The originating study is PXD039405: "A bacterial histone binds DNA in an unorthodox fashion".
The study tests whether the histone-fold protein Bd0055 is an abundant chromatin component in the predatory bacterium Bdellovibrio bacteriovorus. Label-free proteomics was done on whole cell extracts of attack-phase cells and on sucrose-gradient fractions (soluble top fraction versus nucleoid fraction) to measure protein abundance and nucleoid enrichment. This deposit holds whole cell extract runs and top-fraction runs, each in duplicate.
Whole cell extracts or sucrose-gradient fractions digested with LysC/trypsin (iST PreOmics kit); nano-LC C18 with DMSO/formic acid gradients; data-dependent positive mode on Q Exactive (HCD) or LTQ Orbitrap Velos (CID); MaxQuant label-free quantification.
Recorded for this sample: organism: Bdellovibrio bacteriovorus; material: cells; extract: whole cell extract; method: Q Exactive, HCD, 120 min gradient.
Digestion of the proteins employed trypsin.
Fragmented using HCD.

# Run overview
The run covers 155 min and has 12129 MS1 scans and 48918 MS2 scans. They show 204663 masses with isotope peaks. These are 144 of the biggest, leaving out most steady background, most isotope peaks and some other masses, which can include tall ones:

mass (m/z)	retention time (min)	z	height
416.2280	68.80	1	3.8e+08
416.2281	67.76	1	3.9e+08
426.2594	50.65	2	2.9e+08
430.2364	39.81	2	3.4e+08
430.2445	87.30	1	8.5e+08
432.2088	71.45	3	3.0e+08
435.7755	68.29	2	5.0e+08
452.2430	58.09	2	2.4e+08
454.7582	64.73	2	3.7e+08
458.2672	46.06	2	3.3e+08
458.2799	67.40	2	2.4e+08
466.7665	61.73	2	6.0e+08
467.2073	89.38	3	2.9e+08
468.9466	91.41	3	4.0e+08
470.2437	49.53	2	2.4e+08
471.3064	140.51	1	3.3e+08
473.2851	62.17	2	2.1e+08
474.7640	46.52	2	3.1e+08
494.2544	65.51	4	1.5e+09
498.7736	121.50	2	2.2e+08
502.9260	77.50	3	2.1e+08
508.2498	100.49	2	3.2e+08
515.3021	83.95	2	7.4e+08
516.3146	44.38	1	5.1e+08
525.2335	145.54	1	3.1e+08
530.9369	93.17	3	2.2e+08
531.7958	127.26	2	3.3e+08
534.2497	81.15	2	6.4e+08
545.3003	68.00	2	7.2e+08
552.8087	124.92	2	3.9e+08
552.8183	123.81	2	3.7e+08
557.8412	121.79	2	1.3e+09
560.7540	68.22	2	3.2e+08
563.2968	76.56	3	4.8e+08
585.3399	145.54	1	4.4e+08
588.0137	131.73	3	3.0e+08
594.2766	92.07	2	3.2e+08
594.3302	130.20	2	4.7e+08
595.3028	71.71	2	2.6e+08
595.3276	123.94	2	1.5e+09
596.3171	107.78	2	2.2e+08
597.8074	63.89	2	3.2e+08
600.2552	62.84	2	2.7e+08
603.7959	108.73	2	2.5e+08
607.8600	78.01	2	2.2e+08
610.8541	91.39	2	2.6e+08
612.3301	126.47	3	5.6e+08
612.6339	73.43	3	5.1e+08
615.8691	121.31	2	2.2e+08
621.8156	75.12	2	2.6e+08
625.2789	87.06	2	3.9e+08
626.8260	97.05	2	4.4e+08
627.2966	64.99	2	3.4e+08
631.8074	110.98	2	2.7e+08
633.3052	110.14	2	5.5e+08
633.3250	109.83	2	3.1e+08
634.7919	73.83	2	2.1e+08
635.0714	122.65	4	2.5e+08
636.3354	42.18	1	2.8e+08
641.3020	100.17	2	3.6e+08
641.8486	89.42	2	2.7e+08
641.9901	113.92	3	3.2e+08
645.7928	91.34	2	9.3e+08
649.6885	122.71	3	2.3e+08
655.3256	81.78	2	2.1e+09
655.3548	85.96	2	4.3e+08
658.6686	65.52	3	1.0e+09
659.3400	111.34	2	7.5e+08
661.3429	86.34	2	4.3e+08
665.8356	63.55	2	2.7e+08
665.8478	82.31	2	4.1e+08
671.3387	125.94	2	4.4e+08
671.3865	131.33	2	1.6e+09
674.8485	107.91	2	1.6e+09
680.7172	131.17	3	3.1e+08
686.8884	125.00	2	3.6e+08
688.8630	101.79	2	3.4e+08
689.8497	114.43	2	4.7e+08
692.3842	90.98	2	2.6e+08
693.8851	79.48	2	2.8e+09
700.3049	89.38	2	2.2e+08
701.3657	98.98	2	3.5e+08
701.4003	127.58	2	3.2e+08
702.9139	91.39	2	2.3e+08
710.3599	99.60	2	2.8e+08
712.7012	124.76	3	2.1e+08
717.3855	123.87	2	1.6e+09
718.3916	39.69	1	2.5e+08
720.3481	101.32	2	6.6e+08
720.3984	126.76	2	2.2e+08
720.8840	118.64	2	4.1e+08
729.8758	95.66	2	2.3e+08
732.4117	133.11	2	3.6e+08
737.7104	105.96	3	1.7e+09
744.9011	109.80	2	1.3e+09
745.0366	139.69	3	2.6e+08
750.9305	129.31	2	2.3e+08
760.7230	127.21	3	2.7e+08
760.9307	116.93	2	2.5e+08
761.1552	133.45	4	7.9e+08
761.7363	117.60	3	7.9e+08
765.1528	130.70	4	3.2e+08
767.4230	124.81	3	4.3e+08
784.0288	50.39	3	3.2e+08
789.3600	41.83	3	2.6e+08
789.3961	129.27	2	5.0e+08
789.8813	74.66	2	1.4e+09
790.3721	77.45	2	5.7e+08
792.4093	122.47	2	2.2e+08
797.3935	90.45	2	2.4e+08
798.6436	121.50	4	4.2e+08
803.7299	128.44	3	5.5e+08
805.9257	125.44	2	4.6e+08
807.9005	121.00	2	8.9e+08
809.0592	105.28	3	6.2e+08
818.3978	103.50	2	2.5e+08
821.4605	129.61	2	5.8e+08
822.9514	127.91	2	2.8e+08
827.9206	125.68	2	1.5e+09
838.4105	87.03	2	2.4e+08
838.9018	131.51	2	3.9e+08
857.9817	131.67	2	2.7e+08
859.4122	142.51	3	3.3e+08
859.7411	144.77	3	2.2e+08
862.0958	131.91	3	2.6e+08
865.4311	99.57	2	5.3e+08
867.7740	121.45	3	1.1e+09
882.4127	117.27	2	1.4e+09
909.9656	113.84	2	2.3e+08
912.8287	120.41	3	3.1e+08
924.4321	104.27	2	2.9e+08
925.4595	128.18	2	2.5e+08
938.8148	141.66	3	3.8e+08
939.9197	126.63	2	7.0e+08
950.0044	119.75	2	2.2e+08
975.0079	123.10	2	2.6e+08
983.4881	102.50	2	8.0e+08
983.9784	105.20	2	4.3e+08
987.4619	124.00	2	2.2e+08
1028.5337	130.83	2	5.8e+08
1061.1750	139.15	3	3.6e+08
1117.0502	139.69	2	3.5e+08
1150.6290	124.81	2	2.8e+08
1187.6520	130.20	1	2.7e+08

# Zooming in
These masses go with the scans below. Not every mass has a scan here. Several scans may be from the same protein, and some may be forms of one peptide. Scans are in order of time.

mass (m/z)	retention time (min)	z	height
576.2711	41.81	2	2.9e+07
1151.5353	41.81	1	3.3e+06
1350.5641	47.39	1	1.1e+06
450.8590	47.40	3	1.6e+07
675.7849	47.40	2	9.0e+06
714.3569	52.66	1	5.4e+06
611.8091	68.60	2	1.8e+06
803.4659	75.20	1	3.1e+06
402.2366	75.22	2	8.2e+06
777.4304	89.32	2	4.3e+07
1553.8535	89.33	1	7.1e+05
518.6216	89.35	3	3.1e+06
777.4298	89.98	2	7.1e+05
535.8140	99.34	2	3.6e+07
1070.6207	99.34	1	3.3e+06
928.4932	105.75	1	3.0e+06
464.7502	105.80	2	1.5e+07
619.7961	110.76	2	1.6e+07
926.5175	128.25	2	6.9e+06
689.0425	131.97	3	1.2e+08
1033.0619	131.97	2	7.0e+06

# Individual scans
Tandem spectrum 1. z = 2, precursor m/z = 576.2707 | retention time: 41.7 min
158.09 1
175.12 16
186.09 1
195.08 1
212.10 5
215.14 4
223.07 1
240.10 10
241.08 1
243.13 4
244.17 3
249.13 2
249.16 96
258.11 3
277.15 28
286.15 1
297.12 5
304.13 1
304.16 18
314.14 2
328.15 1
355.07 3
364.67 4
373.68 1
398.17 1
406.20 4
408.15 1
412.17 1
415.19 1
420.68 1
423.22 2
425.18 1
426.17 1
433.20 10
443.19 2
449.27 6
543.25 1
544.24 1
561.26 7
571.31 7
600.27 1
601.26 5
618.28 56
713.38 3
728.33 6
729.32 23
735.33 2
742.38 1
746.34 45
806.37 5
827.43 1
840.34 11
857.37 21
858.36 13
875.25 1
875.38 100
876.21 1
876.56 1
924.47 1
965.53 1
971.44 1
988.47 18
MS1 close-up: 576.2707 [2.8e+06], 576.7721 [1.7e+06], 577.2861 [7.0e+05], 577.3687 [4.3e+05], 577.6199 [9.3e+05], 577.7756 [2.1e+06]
ID: YLEQGQEER, 99%
Protein: Cytochrome c oxidase subunit 2 (ctaC, Q6MR15)
What each peak is:
y1-17 158.09
y1 175.12
internal-QG 186.09
internal-LE-28 215.14
internal-EQ-18 240.10
internal-LE 243.13
a2 249.16
internal-EQ 258.11
b2 277.15
y2-18 286.15
y2 304.16
y6-18^2 364.67
y6^2 373.68
b3 406.20
y3-18 415.19
y3 433.20
internal-EQGQ 443.19
y4-18 543.25
y4 561.26
y5-18 600.27
y5-17 601.26
y5 618.28
y6-18 728.33
y6-17 729.32
y6 746.34
y7-18 857.37
y7-17 858.36
y7 875.38
y8-17 971.44
y8 988.47

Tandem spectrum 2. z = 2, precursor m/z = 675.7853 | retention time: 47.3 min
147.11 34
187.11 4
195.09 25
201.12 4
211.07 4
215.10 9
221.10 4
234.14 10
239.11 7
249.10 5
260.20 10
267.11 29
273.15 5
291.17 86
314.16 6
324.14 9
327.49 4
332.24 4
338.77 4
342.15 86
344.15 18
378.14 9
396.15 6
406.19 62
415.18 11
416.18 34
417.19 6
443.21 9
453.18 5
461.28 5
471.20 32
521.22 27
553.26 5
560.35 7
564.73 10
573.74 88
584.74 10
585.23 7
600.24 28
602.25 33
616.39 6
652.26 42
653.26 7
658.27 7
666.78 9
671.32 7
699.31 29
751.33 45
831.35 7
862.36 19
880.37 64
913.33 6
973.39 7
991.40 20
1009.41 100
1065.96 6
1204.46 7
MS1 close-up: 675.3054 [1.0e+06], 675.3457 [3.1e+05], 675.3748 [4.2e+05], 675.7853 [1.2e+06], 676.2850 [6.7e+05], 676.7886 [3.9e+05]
ID: FGHEEVMDDGSK, 99%
Protein: Cytochrome c oxidase subunit 2 (ctaC, Q6MR15)
What each peak is:
y1 147.11
internal-GH 195.09
y2 234.14
internal-HE-28 239.11
internal-HE-18 249.10
internal-HE 267.11
y3-18 273.15
y3 291.17
a3 314.16
b3-18 324.14
b3 342.15
internal-HEE-18 378.14
internal-HEE 396.15
y4 406.19
a4 443.21
b4 471.20
y5 521.22
y10-18^2 564.73
y10^2 573.74
b5 600.24
y11^2 602.25
y6 652.26
parent-18^2 666.78
a6 671.32
b6 699.31
y7 751.33
y8-18 862.36
y8 880.37
y9-18 991.40
y9 1009.41
b11 1204.46

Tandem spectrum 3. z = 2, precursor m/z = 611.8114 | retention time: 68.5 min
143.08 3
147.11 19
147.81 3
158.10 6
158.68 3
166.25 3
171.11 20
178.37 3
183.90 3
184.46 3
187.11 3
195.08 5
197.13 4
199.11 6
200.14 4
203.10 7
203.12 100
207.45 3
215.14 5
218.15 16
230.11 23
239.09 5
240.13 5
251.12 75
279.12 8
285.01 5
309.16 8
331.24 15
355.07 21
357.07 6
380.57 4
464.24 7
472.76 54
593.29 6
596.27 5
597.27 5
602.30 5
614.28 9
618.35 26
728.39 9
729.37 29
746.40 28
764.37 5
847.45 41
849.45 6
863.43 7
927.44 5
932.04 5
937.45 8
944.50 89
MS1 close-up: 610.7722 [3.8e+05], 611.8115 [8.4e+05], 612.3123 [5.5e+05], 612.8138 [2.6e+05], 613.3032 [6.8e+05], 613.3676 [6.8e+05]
ID: FMPTQGTEIAK, 99%
Protein: Cytochrome c oxidase subunit 2 (ctaC, Q6MR15)
What each peak is:
y1 147.11
internal-PT-28 171.11
internal-PT 199.11
y2-18 200.14
y2 218.15
internal-TQ 230.11
a2 251.12
b2 279.12
y3 331.24
y9-17^2 464.24
y9^2 472.76
internal-PTQGTE 614.28
y6 618.35
y7-18 728.39
y7-17 729.37
y7 746.40
y8 847.45
y9 944.50

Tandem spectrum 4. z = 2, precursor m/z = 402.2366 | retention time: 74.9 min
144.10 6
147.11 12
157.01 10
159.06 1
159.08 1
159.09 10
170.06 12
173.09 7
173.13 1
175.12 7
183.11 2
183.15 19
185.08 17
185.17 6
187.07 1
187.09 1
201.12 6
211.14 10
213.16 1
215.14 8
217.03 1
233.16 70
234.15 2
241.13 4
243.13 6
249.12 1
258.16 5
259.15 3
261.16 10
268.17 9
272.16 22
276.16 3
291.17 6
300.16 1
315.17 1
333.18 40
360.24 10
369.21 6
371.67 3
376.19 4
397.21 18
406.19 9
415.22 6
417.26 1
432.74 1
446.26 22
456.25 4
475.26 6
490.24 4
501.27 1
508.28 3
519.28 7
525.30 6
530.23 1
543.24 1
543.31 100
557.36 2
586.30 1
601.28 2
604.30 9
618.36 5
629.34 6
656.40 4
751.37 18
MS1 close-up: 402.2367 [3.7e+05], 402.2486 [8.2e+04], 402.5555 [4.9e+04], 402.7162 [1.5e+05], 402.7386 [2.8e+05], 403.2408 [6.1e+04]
ID: FLPLGEK, 99%
Protein: Cytochrome c oxidase subunit 2 (ctaC, Q6MR15)
What each peak is:
y1 147.11
internal-LP-28 183.15
internal-GE 187.07
internal-LP 211.14
a2 233.16
b2 261.16
internal-PLG 268.17
y5^2 272.16
y2 276.16
internal-LGE 300.16
y3-18 315.17
y3 333.18
internal-PLGE 397.21
y4 446.26
y5-18 525.30
y5 543.31
y6 656.40

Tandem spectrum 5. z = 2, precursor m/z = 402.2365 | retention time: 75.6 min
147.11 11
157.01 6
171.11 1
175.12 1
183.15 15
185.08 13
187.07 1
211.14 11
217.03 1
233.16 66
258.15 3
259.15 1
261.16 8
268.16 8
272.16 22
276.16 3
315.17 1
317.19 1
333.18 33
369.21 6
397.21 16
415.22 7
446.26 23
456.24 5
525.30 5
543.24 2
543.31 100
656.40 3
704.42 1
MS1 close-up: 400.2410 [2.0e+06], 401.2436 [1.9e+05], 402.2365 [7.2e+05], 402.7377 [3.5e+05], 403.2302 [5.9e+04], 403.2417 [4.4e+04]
Same precursor as scan 4. Recurring here: scan 4's b2, y1, y2, y3, y4, y5, y5^2 and y6.
ID: FLPLGEK, 99%
Protein: Cytochrome c oxidase subunit 2 (ctaC, Q6MR15)
What each peak is:
y1 147.11
internal-LG 171.11
internal-LP-28 183.15
internal-GE 187.07
internal-LP 211.14
a2 233.16
y2-18 258.15
b2 261.16
internal-PLG 268.16
y5^2 272.16
y2 276.16
y3-18 315.17
y3 333.18
internal-PLGE 397.21
y4 446.26
y5-18 525.30
y5 543.31
y6 656.40

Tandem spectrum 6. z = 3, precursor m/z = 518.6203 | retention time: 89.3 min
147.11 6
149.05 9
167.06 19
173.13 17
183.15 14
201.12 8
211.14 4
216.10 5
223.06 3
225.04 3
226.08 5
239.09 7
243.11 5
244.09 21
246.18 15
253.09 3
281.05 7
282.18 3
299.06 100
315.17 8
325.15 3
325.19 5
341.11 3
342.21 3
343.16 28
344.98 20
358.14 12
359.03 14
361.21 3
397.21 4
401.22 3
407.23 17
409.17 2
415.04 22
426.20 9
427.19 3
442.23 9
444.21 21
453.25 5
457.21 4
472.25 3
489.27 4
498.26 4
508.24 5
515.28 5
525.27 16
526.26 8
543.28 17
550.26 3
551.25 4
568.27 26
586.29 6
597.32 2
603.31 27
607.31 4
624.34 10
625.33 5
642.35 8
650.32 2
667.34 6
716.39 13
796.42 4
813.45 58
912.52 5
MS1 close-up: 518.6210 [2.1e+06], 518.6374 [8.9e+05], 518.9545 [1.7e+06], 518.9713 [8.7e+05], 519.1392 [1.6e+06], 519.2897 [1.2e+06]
ID: TVNEVVVPINQDVK, 99%
Protein: Cytochrome c oxidase subunit 2 (ctaC, Q6MR15)
What each peak is:
y1 147.11
a2 173.13
internal-PI-28 183.15
b2 201.12
internal-PI 211.14
internal-NE-28 216.10
internal-NE-18 226.08
internal-NQ 243.11
internal-NE 244.09
y2 246.18
b3 315.17
internal-VNE-18 325.15
internal-PIN 325.19
internal-VNE 343.16
internal-NQD 358.14
y3 361.21
y7^2 407.23
b4-18 426.20
internal-VNEV 442.23
b4 444.21
internal-PINQ 453.25
internal-NQDV 457.21
y4-17 472.25
y4 489.27
a5 515.28
b5-18 525.27
b5 543.28
internal-PINQD 568.27
y5-17 586.29
y5 603.31
b6-18 624.34
b6 642.35
internal-PINQDV 667.34
y6 716.39
y7-17 796.42
y7 813.45
y8 912.52

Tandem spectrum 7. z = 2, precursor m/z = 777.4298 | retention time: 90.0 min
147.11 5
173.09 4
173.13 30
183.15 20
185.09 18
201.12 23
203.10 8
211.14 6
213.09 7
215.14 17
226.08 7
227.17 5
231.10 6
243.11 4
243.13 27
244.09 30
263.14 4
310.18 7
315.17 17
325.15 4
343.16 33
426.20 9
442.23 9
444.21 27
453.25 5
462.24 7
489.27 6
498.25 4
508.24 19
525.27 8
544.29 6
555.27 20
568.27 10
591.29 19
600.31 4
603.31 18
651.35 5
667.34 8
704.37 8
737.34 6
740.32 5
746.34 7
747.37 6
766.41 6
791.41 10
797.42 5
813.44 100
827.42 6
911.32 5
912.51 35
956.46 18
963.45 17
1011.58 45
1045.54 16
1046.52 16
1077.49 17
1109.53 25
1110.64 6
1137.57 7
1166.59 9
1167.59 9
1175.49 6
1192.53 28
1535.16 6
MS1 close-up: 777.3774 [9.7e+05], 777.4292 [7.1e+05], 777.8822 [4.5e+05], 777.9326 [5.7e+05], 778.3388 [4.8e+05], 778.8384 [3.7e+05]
Same neutral mass as scan 6, in a different charge state. The peaks in common include that scan's b2, b3, b4, y1, y4, y5, y7 and y8.
ID: TVNEVVVPINQDVK, 99%
Protein: Cytochrome c oxidase subunit 2 (ctaC, Q6MR15)
What each peak is:
y1 147.11
a2 173.13
b2 201.12
b3 315.17
internal-VNE 343.16
b4-18 426.20
internal-VNEV 442.23
b4 444.21
internal-PINQ 453.25
y4 489.27
b5-18 525.27
internal-PINQD 568.27
y5 603.31
internal-PINQDV 667.34
y7 813.44
y8 912.51
y9 1011.58
y10 1110.64
Another precursor seems to contribute: EAYDNGDSIEWTR [z=2] - y3 462.24, y4 591.29, y5 704.37, y6 791.41, y8 963.45, y9 1077.49

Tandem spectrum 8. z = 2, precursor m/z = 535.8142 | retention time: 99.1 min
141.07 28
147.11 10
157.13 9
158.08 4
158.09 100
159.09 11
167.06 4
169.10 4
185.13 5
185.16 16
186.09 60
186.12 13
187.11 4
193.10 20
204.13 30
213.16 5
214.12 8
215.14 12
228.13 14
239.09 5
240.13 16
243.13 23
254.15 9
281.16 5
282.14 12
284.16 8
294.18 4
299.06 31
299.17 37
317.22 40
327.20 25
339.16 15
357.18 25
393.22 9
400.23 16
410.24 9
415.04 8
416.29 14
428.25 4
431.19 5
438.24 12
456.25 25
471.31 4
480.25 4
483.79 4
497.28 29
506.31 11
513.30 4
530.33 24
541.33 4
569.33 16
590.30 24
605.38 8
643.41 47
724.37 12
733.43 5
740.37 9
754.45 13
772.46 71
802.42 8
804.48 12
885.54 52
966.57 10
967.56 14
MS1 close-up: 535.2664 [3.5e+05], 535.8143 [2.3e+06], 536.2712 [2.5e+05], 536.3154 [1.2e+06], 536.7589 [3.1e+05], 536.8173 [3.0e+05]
ID: NALEINVLGK, 99%
Protein: Cytochrome c oxidase subunit 2 (ctaC, Q6MR15)
What each peak is:
y1 147.11
internal-AL-28 157.13
a2 158.09
internal-AL 185.13
internal-VL-28 185.16
b2 186.09
y2-18 186.12
y2-17 187.11
y2 204.13
internal-VL 213.16
internal-NV 214.12
internal-LE-28 215.14
internal-IN 228.13
internal-LE 243.13
b3-18 281.16
b3-17 282.14
b3 299.17
y3 317.22
internal-INV 327.20
internal-EIN-18 339.16
internal-EIN 357.18
y4 416.29
internal-EINV 456.25
y5-17 513.30
y5 530.33
y6 643.41
y7-18 754.45
y7 772.46
y8 885.54

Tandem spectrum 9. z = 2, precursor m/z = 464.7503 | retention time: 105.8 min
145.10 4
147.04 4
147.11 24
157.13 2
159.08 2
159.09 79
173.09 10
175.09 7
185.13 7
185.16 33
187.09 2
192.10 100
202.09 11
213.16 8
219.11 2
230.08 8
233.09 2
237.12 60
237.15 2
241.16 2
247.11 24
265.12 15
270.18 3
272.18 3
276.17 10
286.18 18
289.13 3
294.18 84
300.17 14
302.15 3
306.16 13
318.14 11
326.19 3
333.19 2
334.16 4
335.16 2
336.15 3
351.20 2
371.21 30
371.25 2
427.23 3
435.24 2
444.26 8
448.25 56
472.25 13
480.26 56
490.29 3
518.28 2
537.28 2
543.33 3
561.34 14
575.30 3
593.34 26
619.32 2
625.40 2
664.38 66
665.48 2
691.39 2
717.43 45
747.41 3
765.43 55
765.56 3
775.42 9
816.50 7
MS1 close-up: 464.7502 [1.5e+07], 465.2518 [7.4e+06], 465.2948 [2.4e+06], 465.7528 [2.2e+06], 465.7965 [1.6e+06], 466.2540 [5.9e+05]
ID: YTALWFK, 99%
Protein: Cytochrome c oxidase subunit 2 (ctaC, Q6MR15)
What each peak is:
internal-TA-28 145.10
y1 147.11
internal-AL-28 157.13
imm. W 159.09
internal-TA 173.09
internal-AL 185.13
a2 237.12
b2-18 247.11
b2 265.12
internal-LW-28 272.18
y2-18 276.17
internal-TAL 286.18
y2 294.18
internal-LW 300.17
internal-WF-28 306.16
b3-18 318.14
internal-WF 334.16
b3 336.15
internal-ALW 371.21
internal-TALW 472.25
y3 480.26
internal-ALWF 518.28
y4 593.34
y5 664.38
y6-18 747.41
y6 765.43
Another precursor seems to contribute: LVGVLPGFK [z=2] - b2 213.16, b3 270.18, y3 351.20, y4 448.25, y5 561.34, y7 717.43

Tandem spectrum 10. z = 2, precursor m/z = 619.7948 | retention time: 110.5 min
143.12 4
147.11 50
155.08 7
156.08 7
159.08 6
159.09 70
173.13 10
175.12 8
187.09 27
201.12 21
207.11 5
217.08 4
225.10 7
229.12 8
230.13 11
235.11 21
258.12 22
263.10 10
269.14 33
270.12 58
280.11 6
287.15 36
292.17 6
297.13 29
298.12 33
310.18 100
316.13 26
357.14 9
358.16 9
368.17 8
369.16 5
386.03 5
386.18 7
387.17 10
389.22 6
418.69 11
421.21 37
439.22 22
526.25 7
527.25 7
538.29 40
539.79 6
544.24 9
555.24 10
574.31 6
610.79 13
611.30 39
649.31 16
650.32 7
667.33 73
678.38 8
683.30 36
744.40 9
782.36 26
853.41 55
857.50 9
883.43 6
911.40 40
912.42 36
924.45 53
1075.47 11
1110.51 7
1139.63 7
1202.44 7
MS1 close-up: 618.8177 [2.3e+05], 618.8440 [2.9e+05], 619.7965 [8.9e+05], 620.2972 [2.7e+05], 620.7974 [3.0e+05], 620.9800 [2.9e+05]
ID: QWAWEVEYK, 99%
Protein: Cytochrome c oxidase subunit 2 (ctaC, Q6MR15)
What each peak is:
y1 147.11
imm. W 159.09
internal-EV-28 201.12
internal-EV 229.12
internal-WA-28 230.13
internal-WA 258.12
a2 287.15
y2-18 292.17
b2-18 297.13
b2-17 298.12
y2 310.18
internal-WE 316.13
internal-EVE 358.16
b3-18 368.17
b3-17 369.16
b3 386.18
y6-17^2 418.69
y3-18 421.21
y3 439.22
y4 538.29
b4-17 555.24
parent-18^2 610.79
y5-18 649.31
y5 667.33
b5-18 683.30
b6-18 782.36
y6 853.41
b7-18 911.40
y7 924.45
y8 1110.51

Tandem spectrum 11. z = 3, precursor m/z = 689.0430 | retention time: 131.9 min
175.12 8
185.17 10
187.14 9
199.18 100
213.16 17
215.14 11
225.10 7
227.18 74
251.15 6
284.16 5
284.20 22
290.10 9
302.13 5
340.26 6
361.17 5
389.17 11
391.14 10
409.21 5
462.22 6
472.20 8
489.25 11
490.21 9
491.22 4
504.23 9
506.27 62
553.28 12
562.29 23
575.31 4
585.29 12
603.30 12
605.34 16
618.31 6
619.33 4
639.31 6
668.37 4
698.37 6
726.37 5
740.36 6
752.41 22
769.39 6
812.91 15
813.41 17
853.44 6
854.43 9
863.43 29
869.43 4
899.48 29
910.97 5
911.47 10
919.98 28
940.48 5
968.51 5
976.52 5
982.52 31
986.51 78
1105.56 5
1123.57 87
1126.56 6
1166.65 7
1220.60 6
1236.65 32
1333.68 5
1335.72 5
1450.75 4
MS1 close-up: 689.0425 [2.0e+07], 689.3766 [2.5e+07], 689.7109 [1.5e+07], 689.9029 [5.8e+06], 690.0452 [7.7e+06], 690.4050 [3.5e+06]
ID: ILLTSSDVIHSFFVPSFR, 99%
Protein: Cytochrome c oxidase subunit 2 (ctaC, Q6MR15)
What each peak is:
y1 175.12
internal-VI-28 185.17
internal-LT-28 187.14
a2 199.18
internal-VI 213.16
internal-LT 215.14
internal-HS 225.10
b2 227.18
internal-IH 251.15
internal-VPS 284.16
internal-SSD 290.10
internal-SDV 302.13
b3 340.26
internal-SSDV 389.17
internal-TSSD 391.14
y4-17 489.25
y4 506.27
y9-18^2 553.28
y9^2 562.29
y5 605.34
y11^2 668.37
y6 752.41
y13^2 769.39
y14^2 812.91
y14^2 13C 813.41
y15-18^2 854.43
y15^2 863.43
y7 899.48
y16-18^2 910.97
y16^2 919.98
y8-18 968.51
y17^2 976.52
y8 986.51
y9-18 1105.56
y9 1123.57
b11 1166.65
y10 1236.65
y11 1335.72
y12 1450.75

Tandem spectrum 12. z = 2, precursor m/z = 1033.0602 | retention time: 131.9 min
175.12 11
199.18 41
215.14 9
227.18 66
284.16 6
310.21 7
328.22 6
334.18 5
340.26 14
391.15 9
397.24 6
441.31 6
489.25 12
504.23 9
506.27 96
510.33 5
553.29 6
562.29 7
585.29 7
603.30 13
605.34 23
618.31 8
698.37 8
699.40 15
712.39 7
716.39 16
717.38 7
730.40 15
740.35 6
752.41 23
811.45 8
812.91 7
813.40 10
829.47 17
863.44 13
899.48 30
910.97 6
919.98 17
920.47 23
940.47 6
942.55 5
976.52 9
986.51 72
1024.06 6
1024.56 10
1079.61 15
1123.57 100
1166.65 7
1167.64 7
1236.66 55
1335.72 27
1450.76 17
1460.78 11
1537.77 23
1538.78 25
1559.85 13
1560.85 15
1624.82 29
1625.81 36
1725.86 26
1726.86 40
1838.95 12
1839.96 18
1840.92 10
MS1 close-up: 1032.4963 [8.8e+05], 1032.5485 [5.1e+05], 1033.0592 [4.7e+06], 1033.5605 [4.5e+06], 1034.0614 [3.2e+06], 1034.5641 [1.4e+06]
Same neutral mass as scan 11, at another charge and at about the same time. Recurring here: scan 11's y9^2, y10, y11, y12, y14^2, y15^2, y16^2 and y17^2.
ID: ILLTSSDVIHSFFVPSFR, 99%
Protein: Cytochrome c oxidase subunit 2 (ctaC, Q6MR15)
What each peak is:
y1 175.12
a2 199.18
internal-LT 215.14
b2 227.18
internal-VPS 284.16
internal-LLT-18 310.21
internal-LLT 328.22
b3 340.26
internal-TSSD 391.15
b4 441.31
y4-17 489.25
y4 506.27
b5-18 510.33
y9-18^2 553.29
y9^2 562.29
y5 605.34
b7-18 712.39
b7 730.40
y6 752.41
b8-18 811.45
y14^2 812.91
b8 829.47
y15^2 863.44
y7 899.48
y16-18^2 910.97
y16^2 919.98
b9 942.55
y17^2 976.52
y8 986.51
parent-18^2 1024.06
parent-18^2 13C 1024.56
b10 1079.61
y9 1123.57
b11 1166.65
b11 13C 1167.64
y10 1236.66
y11 1335.72
y12 1450.76
b13 1460.78
y13 1537.77
y13 13C 1538.78
b14 1559.85
b14 13C 1560.85
y14 1624.82
y14 13C 1625.81
y15 1725.86
y15 13C 1726.86
y16 1838.95
y16 13C 1839.96

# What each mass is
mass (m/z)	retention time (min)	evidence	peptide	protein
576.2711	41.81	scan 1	YLEQGQEER	ctaC
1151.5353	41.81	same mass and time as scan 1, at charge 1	YLEQGQEER	ctaC
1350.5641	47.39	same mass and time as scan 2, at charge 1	FGHEEVMDDGSK	ctaC
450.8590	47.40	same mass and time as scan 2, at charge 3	FGHEEVMDDGSK	ctaC
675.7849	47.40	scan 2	FGHEEVMDDGSK	ctaC
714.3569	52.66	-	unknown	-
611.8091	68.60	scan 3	FMPTQGTEIAK	ctaC
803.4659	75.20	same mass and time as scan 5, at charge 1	FLPLGEK	ctaC
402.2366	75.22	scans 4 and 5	FLPLGEK	ctaC
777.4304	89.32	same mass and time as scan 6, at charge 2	TVNEVVVPINQDVK	ctaC
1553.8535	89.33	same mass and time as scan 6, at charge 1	TVNEVVVPINQDVK	ctaC
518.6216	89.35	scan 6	TVNEVVVPINQDVK	ctaC
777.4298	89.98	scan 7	TVNEVVVPINQDVK	ctaC
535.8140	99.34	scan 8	NALEINVLGK	ctaC
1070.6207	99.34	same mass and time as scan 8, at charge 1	NALEINVLGK	ctaC
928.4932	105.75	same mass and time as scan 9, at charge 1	YTALWFK	ctaC
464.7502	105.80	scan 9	YTALWFK	ctaC
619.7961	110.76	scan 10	QWAWEVEYK	ctaC
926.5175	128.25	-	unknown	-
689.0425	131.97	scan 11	ILLTSSDVIHSFFVPSFR	ctaC
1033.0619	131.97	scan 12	ILLTSSDVIHSFFVPSFR	ctaC

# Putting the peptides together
- Scans 1, 2, 3, 4, 5, 6, 7, 8, 9, 10, 11 and 12: 9 peptides of Cytochrome c oxidase subunit 2 (ctaC, Q6MR15). These scans cover residues 12-22, 103-121, 126-157, 167-173, 210-225 and 256-267 of its 318 residues.